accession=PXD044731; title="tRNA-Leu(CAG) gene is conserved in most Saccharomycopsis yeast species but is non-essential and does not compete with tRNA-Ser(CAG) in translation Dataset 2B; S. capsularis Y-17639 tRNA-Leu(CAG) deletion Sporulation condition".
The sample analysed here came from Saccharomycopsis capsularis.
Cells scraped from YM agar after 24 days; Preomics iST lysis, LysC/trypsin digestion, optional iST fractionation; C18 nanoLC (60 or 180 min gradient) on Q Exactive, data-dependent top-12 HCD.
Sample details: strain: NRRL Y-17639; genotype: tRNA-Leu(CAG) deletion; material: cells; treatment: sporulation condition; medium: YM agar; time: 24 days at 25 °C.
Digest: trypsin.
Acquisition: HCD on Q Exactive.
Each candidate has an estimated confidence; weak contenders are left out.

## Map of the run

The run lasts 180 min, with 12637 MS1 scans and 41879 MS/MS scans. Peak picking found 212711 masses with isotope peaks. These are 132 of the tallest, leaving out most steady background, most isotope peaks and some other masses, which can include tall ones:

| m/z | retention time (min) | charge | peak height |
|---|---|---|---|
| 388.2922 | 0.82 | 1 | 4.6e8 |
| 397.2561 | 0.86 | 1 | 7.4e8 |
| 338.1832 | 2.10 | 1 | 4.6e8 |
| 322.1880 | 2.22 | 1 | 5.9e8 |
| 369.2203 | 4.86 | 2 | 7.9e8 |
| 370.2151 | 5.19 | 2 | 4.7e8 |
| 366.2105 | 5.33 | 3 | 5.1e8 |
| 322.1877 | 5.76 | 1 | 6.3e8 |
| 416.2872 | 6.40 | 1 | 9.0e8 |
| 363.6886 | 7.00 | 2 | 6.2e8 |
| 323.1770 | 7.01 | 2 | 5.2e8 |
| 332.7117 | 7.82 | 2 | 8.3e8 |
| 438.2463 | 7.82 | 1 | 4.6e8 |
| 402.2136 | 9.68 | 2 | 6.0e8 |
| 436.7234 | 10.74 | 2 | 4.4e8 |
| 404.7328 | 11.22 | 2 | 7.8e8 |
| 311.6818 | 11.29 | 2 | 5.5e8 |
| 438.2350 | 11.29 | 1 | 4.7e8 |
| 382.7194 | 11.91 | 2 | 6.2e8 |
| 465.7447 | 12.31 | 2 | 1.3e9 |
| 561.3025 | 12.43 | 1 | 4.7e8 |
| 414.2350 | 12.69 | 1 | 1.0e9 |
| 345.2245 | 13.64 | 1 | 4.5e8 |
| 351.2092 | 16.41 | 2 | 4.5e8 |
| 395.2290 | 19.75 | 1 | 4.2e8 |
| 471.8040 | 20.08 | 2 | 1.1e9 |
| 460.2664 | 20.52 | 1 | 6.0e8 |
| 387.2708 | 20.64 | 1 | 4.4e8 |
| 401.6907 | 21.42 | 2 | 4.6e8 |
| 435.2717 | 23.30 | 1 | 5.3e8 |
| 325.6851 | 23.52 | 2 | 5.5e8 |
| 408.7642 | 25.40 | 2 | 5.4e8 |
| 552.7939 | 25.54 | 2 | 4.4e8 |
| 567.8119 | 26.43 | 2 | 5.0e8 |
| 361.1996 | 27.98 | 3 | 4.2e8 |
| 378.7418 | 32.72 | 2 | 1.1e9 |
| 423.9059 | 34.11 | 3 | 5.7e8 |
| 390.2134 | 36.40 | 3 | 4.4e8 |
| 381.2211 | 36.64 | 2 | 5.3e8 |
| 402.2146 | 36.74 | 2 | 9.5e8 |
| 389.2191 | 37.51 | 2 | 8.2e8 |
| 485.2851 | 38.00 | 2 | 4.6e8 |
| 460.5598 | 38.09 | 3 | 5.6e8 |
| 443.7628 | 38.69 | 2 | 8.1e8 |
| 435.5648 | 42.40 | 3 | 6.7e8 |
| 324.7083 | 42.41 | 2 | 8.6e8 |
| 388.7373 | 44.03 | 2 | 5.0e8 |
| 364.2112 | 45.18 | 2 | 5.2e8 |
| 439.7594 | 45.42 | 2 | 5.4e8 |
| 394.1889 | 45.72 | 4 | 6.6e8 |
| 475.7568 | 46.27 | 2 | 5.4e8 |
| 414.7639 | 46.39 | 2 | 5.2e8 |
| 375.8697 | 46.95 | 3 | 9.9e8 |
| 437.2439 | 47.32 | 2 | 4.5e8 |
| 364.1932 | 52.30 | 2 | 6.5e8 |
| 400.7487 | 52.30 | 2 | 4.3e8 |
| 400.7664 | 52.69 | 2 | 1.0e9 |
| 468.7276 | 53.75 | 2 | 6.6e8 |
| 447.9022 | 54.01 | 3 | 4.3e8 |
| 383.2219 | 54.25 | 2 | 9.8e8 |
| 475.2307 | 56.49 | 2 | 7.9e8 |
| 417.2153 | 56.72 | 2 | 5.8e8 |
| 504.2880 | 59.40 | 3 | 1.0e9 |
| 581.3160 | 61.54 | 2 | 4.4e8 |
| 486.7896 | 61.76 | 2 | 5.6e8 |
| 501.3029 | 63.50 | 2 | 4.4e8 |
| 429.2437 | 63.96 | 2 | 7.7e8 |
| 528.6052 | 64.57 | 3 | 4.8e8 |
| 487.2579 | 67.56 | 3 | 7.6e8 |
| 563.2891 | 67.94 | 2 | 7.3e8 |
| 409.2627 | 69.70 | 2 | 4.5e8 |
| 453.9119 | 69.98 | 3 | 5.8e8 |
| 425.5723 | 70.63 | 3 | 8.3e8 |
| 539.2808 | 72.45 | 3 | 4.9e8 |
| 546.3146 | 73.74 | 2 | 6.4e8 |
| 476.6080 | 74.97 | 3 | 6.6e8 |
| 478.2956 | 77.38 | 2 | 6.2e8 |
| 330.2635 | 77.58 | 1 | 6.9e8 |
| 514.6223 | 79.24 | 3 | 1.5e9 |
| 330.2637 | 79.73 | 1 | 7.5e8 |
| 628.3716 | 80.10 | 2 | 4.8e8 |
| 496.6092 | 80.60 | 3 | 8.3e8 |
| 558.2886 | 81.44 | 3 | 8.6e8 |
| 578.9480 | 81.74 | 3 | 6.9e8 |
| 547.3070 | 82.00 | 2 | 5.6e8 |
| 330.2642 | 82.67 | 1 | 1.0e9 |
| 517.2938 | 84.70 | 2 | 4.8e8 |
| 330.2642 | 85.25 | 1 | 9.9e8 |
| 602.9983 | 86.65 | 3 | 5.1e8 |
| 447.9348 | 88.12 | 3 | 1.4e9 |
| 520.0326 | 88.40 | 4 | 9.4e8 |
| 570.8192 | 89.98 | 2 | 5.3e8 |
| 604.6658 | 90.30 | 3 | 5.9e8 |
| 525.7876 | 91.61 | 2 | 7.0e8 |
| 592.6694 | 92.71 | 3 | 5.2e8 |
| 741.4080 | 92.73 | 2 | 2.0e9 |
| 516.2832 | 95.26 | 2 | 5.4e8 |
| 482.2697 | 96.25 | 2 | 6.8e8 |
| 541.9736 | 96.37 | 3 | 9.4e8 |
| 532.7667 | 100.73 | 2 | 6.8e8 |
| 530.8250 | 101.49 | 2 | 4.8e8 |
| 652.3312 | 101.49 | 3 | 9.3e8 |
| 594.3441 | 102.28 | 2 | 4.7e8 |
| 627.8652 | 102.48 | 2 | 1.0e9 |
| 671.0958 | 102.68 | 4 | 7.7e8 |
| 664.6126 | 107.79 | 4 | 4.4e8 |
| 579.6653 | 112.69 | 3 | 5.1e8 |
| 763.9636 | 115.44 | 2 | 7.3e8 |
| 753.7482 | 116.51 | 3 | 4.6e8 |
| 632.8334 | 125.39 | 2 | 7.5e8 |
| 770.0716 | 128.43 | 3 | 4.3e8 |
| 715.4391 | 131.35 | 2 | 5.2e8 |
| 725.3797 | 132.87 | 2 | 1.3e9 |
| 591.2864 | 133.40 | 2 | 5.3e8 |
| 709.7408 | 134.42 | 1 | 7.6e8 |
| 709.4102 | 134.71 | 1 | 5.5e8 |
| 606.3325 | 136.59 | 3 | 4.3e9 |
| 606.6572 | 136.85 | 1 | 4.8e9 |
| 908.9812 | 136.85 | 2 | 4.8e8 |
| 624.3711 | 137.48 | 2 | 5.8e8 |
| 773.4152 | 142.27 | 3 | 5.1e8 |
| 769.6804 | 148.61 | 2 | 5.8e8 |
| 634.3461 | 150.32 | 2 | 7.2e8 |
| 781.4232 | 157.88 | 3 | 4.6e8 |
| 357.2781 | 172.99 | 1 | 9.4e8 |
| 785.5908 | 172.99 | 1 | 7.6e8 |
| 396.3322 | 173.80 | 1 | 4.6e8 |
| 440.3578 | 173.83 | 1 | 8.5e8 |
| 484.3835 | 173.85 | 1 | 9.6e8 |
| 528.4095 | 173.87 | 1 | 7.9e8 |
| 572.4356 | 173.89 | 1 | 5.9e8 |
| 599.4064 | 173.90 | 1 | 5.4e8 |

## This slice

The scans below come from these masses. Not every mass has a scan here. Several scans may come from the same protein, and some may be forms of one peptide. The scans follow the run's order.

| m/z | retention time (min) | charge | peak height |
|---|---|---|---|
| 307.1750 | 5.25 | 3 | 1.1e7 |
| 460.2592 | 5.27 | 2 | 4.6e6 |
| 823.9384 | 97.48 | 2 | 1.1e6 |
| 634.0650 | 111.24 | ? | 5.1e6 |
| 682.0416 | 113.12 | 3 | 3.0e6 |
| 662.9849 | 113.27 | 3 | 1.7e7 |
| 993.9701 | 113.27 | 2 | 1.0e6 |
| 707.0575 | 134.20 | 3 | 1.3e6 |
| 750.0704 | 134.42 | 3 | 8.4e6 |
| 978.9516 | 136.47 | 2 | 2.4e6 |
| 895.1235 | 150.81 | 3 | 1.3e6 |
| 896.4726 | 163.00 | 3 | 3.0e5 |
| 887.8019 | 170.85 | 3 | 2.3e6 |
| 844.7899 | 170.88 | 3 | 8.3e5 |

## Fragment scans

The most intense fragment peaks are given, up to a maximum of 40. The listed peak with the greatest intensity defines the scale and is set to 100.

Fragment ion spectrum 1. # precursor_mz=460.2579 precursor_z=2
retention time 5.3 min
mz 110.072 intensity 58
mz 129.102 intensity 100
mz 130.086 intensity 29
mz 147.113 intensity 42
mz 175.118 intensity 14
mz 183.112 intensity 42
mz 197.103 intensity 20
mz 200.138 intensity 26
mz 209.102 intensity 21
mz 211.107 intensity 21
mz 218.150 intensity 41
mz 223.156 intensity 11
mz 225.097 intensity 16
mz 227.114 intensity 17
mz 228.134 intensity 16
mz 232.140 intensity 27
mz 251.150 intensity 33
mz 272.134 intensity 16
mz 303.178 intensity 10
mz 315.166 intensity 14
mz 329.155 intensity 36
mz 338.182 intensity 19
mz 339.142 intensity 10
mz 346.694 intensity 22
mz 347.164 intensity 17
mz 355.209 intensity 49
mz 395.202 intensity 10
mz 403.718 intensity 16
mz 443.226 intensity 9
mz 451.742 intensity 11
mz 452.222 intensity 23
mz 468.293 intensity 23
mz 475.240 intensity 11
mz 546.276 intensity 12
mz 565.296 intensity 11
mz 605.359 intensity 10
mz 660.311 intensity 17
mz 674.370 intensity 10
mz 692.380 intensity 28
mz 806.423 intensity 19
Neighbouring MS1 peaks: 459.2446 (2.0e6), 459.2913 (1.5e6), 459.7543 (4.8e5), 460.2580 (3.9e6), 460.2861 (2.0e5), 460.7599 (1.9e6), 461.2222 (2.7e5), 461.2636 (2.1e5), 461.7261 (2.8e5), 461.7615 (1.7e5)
Top hit: LNSHLHAK (firm, 99%)
From: GPN-loop GTPase (DASC09_044830, A0AAV5QQF9, Saccharomycopsis crataegensis)
Fragment annotation:
immonium H	110.072
y1-H2O	129.102
y1-NH3	130.086
y1	147.113
int(SH-CO)	197.103
a2	200.138
int(HA)	209.102
b2-NH3	211.107
y2	218.150
int(HL-CO)	223.156
int(SH)	225.097
b2	228.134
int(HL)	251.150
y5²⁺	303.178
b3	315.166
y3-NH3	338.182
int(NSH)	339.142
y6²⁺	346.694
y3	355.209
y7-NH3²⁺	395.202
y7²⁺	403.718
precursor-NH3²⁺	451.742
b4	452.222
y4	468.293
int(SHLH)	475.240
y5	605.359
y6-H2O	674.370
y6	692.380
y7	806.423

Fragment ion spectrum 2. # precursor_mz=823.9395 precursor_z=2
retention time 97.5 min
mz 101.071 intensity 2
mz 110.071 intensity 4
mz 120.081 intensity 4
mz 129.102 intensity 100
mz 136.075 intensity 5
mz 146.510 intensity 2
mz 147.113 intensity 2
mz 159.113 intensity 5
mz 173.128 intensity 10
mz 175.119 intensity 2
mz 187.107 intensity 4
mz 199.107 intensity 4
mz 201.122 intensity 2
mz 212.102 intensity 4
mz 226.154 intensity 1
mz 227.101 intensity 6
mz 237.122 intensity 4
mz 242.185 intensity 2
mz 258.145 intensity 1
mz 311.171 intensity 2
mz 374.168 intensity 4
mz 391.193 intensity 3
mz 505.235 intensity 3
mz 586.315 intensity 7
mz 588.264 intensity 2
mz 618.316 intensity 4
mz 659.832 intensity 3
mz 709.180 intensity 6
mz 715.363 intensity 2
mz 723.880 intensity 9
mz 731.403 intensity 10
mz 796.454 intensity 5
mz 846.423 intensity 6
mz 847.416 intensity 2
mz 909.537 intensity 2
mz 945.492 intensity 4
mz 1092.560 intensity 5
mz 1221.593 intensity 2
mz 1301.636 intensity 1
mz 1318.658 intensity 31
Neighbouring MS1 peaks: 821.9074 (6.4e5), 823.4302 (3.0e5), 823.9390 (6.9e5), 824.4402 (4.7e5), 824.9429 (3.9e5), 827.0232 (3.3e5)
Top hit: SLKPEFVDIINSRE (firm, 99%)
From: Triosephosphate isomerase (DASC09_015520, A0AAV5QHG6, Saccharomycopsis crataegensis)
Fragment annotation:
immonium F	120.081
a2	173.128
b2	201.122
y3-NH3	374.168
y3	391.193
y4	505.235
int(PEFVD)	588.264
y5	618.316
y11²⁺	659.832
y12-NH3²⁺	715.363
y12²⁺	723.880
y6	731.403
y7	846.423
y8	945.492
y9	1092.560
y10	1221.593
y11-NH3	1301.636
y11	1318.658

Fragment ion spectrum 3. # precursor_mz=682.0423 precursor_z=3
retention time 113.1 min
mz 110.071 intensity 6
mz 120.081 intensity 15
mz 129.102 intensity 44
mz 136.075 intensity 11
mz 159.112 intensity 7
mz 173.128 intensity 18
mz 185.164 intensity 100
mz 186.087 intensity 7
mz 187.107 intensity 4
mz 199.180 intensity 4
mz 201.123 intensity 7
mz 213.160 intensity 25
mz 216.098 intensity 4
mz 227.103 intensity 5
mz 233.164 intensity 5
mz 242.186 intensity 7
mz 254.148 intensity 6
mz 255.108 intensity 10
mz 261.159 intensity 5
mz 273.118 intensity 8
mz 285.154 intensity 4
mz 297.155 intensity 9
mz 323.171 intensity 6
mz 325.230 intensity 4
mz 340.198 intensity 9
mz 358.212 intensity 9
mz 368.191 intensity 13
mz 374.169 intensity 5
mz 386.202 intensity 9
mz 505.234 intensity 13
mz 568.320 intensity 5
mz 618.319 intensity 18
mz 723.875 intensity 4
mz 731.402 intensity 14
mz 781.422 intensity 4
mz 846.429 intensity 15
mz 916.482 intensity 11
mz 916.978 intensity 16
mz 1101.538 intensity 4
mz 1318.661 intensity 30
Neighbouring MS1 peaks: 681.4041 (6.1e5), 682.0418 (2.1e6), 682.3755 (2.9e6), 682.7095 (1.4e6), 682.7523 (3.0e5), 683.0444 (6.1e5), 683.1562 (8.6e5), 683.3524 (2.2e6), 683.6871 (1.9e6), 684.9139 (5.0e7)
Compared with scan 2, the neutral mass is about 397.24 Da heavier. Shared peaks include scan 2's y4, y5, y6, y7, y11 and y12²⁺.
Top hit: LVGGASLKPEFVDIINSRE (good, 90%)
From: Triosephosphate isomerase (DASC09_015520, A0AAV5QHG6, Saccharomycopsis crataegensis)
Fragment annotation:
immonium F	120.081
int(SL-CO)	173.128
a2	185.164
int(GGA)	186.087
int(SL)	201.123
b2	213.160
int(GAS)	216.098
int(PE)	227.103
a3	242.186
int(GGAS)	273.118
int(VGGA)	285.154
y3-NH3	374.169
y4	505.234
y5	618.319
y12²⁺	723.875
y6	731.402
y7	846.429
y17²⁺	916.482
y17²⁺ isotope	916.978
y11	1318.661

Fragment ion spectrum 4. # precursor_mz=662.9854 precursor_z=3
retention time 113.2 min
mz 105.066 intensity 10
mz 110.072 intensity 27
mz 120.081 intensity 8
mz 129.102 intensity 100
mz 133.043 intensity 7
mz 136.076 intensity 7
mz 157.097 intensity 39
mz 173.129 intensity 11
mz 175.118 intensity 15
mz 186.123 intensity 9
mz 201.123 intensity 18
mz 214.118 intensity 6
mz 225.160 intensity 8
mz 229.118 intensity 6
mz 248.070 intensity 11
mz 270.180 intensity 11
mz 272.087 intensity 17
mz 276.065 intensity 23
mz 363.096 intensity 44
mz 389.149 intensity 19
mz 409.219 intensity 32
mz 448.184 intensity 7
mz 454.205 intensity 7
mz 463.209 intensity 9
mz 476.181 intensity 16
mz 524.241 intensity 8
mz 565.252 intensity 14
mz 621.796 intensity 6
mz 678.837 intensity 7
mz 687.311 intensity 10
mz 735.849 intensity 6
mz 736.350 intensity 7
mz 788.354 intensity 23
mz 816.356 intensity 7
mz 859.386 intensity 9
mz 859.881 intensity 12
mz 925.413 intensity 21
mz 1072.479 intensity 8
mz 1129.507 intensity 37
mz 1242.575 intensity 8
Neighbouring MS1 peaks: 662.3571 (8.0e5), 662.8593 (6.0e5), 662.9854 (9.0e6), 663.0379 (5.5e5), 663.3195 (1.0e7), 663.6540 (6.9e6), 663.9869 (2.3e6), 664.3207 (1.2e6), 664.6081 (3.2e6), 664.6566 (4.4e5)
Top hit: GVLSC[+57.0215]DLIGFHTYDYAR (firm, 99%)
From: Trehalose-6-phosphate synthase (DASC09_042690, A0AAV5QR85, Saccharomycopsis crataegensis)
Fragment annotation:
immonium H	110.072
immonium F	120.081
a2	129.102
immonium C(cam)	133.043
immonium Y	136.076
b2	157.097
int(LS-CO)	173.129
y1	175.118
int(LS)	201.123
int(DL)	229.118
int(SC[+57.0215])	248.070
b3	270.180
int(C[+57.0215]D)	276.065
int(SC[+57.0215]D)	363.096
int(C[+57.0215]DL)	389.149
y3	409.219
y7-H2O²⁺	454.205
y7²⁺	463.209
int(LSC[+57.0215]D)	476.181
y4	524.241
y9²⁺	565.252
y10²⁺	621.796
y5	687.311
y12²⁺	735.849
y12²⁺ isotope	736.350
y6	788.354
y14²⁺	859.386
y14²⁺ isotope	859.881
y7	925.413
y8	1072.479
y9	1129.507
y10	1242.575

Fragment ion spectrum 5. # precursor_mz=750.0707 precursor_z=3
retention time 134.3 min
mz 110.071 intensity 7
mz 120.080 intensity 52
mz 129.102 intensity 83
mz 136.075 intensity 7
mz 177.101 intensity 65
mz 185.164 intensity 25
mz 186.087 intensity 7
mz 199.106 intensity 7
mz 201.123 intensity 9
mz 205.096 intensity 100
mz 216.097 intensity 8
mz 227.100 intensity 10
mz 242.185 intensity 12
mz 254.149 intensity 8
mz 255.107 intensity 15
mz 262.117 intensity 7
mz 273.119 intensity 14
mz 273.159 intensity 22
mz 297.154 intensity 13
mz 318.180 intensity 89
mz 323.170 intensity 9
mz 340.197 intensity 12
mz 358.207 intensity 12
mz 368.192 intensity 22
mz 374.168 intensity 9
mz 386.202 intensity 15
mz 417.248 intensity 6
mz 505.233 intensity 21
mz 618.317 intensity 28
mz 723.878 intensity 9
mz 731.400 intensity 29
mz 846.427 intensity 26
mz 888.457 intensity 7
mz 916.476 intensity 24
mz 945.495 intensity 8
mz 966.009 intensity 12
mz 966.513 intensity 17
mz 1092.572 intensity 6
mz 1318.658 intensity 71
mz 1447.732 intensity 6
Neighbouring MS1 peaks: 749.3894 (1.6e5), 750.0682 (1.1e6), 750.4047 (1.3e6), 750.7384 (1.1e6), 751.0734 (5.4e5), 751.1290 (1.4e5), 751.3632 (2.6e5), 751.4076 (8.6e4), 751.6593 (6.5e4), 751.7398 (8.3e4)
Relative to scan 3, the neutral mass is about 204.09 Da heavier. Shared peaks include scan 3's y4, y5, y6, y7, y11, y12²⁺ and y17²⁺. Moved by the same mass: that scan's b2 to 417.248 (b4 here).
Top hit: GFLVGGASLKPEFVDIINSRE (firm, 99%)
From: Triosephosphate isomerase (DASC09_015520, A0AAV5QHG6, Saccharomycopsis crataegensis)
Fragment annotation:
immonium F	120.080
a2	177.101
int(GGA)	186.087
int(PE-CO)	199.106
int(SL)	201.123
b2	205.096
int(GAS)	216.097
int(PE)	227.100
int(LK)	242.185
int(GGAS)	273.119
b3	318.180
y3-NH3	374.168
b4	417.248
y4	505.233
y5	618.317
y12²⁺	723.878
y6	731.400
y7	846.427
y17²⁺	916.476
y8	945.495
y18²⁺	966.009
y18²⁺ isotope	966.513
y9	1092.572
y11	1318.658

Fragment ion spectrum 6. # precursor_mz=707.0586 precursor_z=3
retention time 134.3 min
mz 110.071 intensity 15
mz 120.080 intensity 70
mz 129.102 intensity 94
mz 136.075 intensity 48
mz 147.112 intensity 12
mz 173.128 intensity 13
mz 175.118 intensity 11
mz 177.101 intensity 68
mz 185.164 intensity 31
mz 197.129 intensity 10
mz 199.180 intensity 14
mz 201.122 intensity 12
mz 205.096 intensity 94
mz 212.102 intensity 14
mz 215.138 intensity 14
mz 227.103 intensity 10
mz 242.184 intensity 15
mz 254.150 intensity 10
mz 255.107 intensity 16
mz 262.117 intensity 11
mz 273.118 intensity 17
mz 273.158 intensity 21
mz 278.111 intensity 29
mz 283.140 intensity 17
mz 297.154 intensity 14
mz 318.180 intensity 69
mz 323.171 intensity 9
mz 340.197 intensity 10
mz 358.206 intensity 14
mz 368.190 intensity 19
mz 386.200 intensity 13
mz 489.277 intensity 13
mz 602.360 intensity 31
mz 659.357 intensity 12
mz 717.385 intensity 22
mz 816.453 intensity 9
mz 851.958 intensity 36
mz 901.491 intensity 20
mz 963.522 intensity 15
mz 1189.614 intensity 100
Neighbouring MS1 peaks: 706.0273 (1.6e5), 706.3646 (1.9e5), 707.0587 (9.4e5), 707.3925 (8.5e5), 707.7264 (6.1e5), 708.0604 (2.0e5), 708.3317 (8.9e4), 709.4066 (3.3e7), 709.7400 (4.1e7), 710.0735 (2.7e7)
Against scan 5, the neutral mass is about 129.04 Da lighter. The peaks in common include that scan's b2 and b3. Moved by the same mass: that scan's y5 to 489.277 (y4 here), y6 to 602.360 (y5 here), y7 to 717.385 (y6 here), y8 to 816.453 (y7 here), y9 to 963.522 (y8 here).
Top hit: GFLVGGASLKPEFVDIINSR (firm, 99%)
From: Triosephosphate isomerase (DASC09_015520, A0AAV5QHG6, Saccharomycopsis crataegensis)
Fragment annotation:
immonium F	120.080
int(SL-CO)	173.128
y1	175.118
a2	177.101
int(SL)	201.122
b2	205.096
int(PE)	227.103
int(LK)	242.184
int(GGAS)	273.118
b3	318.180
y4	489.277
y5	602.360
y11²⁺	659.357
y6	717.385
y7	816.453
y16²⁺	851.958
y17²⁺	901.491
y8	963.522
y10	1189.614

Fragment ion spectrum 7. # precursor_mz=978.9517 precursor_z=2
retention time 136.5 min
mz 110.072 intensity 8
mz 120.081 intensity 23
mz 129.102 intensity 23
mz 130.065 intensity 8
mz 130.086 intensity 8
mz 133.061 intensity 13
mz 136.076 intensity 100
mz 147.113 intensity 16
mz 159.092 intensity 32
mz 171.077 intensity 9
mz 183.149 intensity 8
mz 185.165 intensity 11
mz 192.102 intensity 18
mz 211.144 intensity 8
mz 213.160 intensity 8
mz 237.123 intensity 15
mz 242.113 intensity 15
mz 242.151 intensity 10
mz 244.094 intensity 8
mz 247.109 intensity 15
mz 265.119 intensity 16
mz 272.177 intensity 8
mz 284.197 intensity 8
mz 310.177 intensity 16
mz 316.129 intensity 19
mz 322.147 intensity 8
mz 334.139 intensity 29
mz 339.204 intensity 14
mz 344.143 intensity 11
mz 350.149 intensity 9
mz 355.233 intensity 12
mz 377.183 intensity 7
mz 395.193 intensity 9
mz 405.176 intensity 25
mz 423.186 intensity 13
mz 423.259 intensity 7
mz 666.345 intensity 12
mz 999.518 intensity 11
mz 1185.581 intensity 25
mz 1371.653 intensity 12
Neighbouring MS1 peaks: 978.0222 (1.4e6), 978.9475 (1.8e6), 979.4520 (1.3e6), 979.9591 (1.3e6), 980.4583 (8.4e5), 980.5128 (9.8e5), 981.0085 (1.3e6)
Top hit: YTSAYWGESFVGE[+57.0215]LYK (fair, 75%)
From: Trehalose-6-phosphate synthase (DASC09_042690, A0AAV5QR85, Saccharomycopsis crataegensis), if the peptide is right
Fragment annotation:
immonium F	120.081
y1-H2O	129.102
y1-NH3	130.086
immonium Y	136.076
y1	147.113
immonium W	159.092
a2	237.123
int(GE[+57.0215])	244.094
b2-H2O	247.109
b2	265.119
y2	310.177
b3-H2O	334.139
int(YW)	350.149
a4	395.193
b4-H2O	405.176
b4	423.186
y3	423.259
y5	666.345
y8	999.518
y10	1185.581
y11	1371.653

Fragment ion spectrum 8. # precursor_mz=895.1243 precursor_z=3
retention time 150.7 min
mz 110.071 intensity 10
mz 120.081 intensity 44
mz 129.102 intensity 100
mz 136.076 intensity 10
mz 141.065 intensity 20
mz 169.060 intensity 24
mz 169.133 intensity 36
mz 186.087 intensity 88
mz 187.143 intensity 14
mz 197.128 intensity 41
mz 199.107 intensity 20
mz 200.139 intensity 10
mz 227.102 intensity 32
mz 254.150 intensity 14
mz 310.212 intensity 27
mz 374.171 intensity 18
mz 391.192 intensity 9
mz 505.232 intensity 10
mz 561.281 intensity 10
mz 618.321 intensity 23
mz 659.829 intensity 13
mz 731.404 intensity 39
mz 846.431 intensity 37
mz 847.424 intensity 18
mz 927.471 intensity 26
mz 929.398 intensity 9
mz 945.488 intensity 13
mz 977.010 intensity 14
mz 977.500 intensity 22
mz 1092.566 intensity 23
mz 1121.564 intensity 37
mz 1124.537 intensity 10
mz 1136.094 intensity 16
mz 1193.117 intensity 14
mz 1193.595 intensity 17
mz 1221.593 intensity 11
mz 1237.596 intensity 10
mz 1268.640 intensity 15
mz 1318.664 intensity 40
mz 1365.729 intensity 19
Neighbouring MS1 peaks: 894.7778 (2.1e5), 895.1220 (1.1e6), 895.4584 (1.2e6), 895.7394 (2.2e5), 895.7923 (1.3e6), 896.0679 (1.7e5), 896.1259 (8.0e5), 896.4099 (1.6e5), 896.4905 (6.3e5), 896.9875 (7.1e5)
Against scan 5, this peptide measures about 435.16 Da heavier. The peaks in common include scan 5's y4, y5, y6, y7, y8, y9 and y11.
Top hit: ANIDGFLVGGASLKPEFVDIINSRE with a sodium ion in place of a proton (+21.982 Da) (unlocalised) (good, 90%)
From: Triosephosphate isomerase (DASC09_015520, A0AAV5QHG6, Saccharomycopsis crataegensis)
Fragment annotation:
immonium F	120.081
b2-NH3	169.060
b2	186.087
int(PE-CO)	199.107
int(PE)	227.102
y3-NH3	374.171
y3	391.192
y4	505.232
y5	618.321
y11²⁺	659.829
y6	731.404
y7	846.431
y8-H2O	927.471
y8	945.488
y9	1092.566
b12	1124.537
y22²⁺	1193.117
y10	1221.593
b13	1237.596
b24²⁺	1268.640
y11	1318.664
b14	1365.729

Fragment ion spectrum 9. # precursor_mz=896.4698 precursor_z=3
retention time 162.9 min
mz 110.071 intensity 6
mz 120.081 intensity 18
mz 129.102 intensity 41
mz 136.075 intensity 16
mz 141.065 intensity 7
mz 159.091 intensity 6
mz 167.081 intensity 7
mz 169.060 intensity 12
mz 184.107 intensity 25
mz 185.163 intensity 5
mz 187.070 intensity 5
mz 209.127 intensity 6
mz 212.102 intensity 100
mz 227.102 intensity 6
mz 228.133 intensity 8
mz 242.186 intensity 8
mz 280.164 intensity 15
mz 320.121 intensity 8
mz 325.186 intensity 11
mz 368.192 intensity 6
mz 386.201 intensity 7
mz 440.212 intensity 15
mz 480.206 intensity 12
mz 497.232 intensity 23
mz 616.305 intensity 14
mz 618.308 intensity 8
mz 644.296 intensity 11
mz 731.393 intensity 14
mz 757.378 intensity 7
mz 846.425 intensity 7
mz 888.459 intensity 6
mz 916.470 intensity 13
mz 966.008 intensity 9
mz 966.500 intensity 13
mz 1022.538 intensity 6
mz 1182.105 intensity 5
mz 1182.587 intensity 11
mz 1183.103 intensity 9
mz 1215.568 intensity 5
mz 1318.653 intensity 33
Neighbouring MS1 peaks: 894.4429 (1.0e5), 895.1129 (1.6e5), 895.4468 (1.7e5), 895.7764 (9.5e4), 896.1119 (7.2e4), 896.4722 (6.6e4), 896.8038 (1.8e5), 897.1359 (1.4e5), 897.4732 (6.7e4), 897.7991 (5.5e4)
Top hit: [+26.0157]-ANIDGFLVGGASLKPEFVDIINSRE (tentative, 40%)
From: Triosephosphate isomerase (DASC09_015520, A0AAV5QHG6, Saccharomycopsis crataegensis), if the peptide is right
Fragment annotation:
immonium F	120.081
a2	184.107
b2	212.102
int(PE)	227.102
int(NI)	228.133
int(LK)	242.186
int(DGF)	320.121
b3	325.186
b4	440.212
b5-NH3	480.206
b5	497.232
a6	616.305
y5	618.308
b6	644.296
y6	731.393
b7	757.378
y7	846.425
y17²⁺	916.470
y18²⁺	966.008
y19²⁺	1022.538
y22²⁺	1182.105
y11	1318.653

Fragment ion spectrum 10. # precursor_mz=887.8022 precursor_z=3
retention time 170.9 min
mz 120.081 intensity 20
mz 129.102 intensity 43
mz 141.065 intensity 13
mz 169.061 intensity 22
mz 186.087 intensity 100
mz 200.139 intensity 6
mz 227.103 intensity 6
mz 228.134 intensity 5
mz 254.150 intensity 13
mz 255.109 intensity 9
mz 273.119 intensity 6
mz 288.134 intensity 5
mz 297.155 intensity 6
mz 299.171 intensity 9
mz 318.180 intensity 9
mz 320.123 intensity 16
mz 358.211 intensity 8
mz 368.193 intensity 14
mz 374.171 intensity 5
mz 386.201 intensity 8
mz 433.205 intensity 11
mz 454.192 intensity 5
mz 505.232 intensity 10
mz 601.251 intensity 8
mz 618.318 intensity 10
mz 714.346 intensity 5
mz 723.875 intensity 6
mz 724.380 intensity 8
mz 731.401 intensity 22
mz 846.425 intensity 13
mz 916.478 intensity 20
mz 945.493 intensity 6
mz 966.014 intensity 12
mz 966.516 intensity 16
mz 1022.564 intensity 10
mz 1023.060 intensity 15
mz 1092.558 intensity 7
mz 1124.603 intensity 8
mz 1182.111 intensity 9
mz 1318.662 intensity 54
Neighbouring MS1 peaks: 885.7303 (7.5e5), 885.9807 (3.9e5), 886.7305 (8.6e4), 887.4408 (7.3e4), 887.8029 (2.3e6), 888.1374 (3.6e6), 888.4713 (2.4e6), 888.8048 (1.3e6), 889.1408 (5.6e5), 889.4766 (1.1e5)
Against scan 8, the neutral mass is about 21.97 Da lighter. Shared peaks include that scan's b2, y4, y5, y6, y7, y8, y9 and y11. Moved by the same mass, divided by the ion's charge: that scan's y22²⁺ to 1182.111.
Top hit: ANIDGFLVGGASLKPEFVDIINSRE (firm, 99%)
From: Triosephosphate isomerase (DASC09_015520, A0AAV5QHG6, Saccharomycopsis crataegensis)
Fragment annotation:
immonium F	120.081
b2-NH3	169.061
b2	186.087
int(NI-CO)	200.139
int(PE)	227.103
int(NI)	228.134
int(GGAS)	273.119
b3	299.171
int(GFL)	318.180
int(DGF)	320.123
y3-NH3	374.171
int(IDGF)	433.205
b5-NH3	454.192
y4	505.232
b6-NH3	601.251
y5	618.318
b7-NH3	714.346
y12²⁺	723.875
y12²⁺ isotope	724.380
y6	731.401
y7	846.425
y17²⁺	916.478
y8	945.493
b19²⁺	966.014
b19²⁺ isotope	966.516
y19²⁺	1022.564
y19²⁺ isotope	1023.060
y9	1092.558
y21²⁺	1124.603
y22²⁺	1182.111
y11	1318.662

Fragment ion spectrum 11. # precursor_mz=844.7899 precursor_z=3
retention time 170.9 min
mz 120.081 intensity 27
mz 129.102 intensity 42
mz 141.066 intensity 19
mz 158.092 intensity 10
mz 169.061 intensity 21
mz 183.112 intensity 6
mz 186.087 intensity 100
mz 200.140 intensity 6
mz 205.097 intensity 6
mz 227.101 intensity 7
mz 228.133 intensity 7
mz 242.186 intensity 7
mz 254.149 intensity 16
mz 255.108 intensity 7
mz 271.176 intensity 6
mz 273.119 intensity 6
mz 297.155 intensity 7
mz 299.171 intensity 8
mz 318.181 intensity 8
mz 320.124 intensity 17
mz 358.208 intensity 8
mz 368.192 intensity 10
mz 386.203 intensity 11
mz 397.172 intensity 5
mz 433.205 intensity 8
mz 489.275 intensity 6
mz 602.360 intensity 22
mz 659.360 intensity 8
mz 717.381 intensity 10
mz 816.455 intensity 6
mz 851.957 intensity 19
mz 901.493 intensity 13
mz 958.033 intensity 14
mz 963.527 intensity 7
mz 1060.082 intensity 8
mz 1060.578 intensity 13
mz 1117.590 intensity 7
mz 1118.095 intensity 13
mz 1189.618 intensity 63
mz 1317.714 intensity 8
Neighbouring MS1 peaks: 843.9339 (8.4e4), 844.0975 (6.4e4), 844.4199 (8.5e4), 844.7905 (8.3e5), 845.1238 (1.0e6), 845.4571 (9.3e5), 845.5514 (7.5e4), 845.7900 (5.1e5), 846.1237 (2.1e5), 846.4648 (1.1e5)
Against scan 10, this peptide measures about 129.04 Da lighter. The peaks in common include scan 10's b2 and b3. Shifted by that mass: that scan's y5 to 489.275 (y4 here), y6 to 602.360 (y5 here), y7 to 717.381 (y6 here), y8 to 816.455 (y7 here), y9 to 963.527 (y8 here).
Top hit: ANIDGFLVGGASLKPEFVDIINSR (firm, 99%)
From: Triosephosphate isomerase (DASC09_015520, A0AAV5QHG6, Saccharomycopsis crataegensis)
Fragment annotation:
immonium F	120.081
a2	158.092
b2-NH3	169.061
b2	186.087
int(NI-CO)	200.140
int(GF)	205.097
int(PE)	227.101
int(NI)	228.133
int(LK)	242.186
a3	271.176
int(GGAS)	273.119
b3	299.171
int(GFL)	318.181
int(DGF)	320.124
b4-NH3	397.172
int(IDGF)	433.205
y4	489.275
y5	602.360
y11²⁺	659.360
y6	717.381
y7	816.455
y16²⁺	851.957
y17²⁺	901.493
y18²⁺	958.033
y8	963.527
y20²⁺	1060.082
y20²⁺ isotope	1060.578
y21²⁺	1117.590
y21²⁺ isotope	1118.095
y10	1189.618
y11	1317.714

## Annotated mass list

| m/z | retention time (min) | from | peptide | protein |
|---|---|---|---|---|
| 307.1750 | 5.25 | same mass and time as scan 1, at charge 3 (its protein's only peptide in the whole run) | LNSHLHAK | GPN-loop GTPase (A0AAV5QQF9) (rests on one peptide) |
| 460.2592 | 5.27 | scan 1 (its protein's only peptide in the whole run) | LNSHLHAK | GPN-loop GTPase (A0AAV5QQF9) (rests on one peptide) |
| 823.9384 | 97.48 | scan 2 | SLKPEFVDIINSRE | Triosephosphate isomerase (A0AAV5QHG6) |
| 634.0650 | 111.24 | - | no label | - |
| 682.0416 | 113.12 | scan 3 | LVGGASLKPEFVDIINSRE | Triosephosphate isomerase (A0AAV5QHG6) |
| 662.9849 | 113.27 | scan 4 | GVLSC[+57.0215]DLIGFHTYDYAR | Trehalose-6-phosphate synthase (A0AAV5QR85) |
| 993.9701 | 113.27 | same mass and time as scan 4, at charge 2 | GVLSC[+57.0215]DLIGFHTYDYAR | Trehalose-6-phosphate synthase (A0AAV5QR85) |
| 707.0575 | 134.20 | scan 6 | GFLVGGASLKPEFVDIINSR | Triosephosphate isomerase (A0AAV5QHG6) |
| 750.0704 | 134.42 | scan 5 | GFLVGGASLKPEFVDIINSRE | Triosephosphate isomerase (A0AAV5QHG6) |
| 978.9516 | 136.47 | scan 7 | YTSAYWGESFVGE[+57.0215]LYK (uncertain) | Trehalose-6-phosphate synthase (A0AAV5QR85), if the peptide is right |
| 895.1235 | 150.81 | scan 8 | ANIDGFLVGGASLKPEFVDIINSRE plus a sodium ion in place of a proton (+21.982 Da), site not determined | Triosephosphate isomerase (A0AAV5QHG6) |
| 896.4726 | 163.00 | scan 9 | [+26.0157]-ANIDGFLVGGASLKPEFVDIINSRE (only a guess) | Triosephosphate isomerase (A0AAV5QHG6), if the peptide is right |
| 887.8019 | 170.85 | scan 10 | ANIDGFLVGGASLKPEFVDIINSRE | Triosephosphate isomerase (A0AAV5QHG6) |
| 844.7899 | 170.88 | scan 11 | ANIDGFLVGGASLKPEFVDIINSR | Triosephosphate isomerase (A0AAV5QHG6) |

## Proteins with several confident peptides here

- Scans 2, 3, 5, 6, 8, 10 and 11: 6 peptides of Triosephosphate isomerase (DASC09_015520, A0AAV5QHG6, Saccharomycopsis crataegensis). These scans cover residues 227-251 of its 251 residues. Scan 9 may belong here too.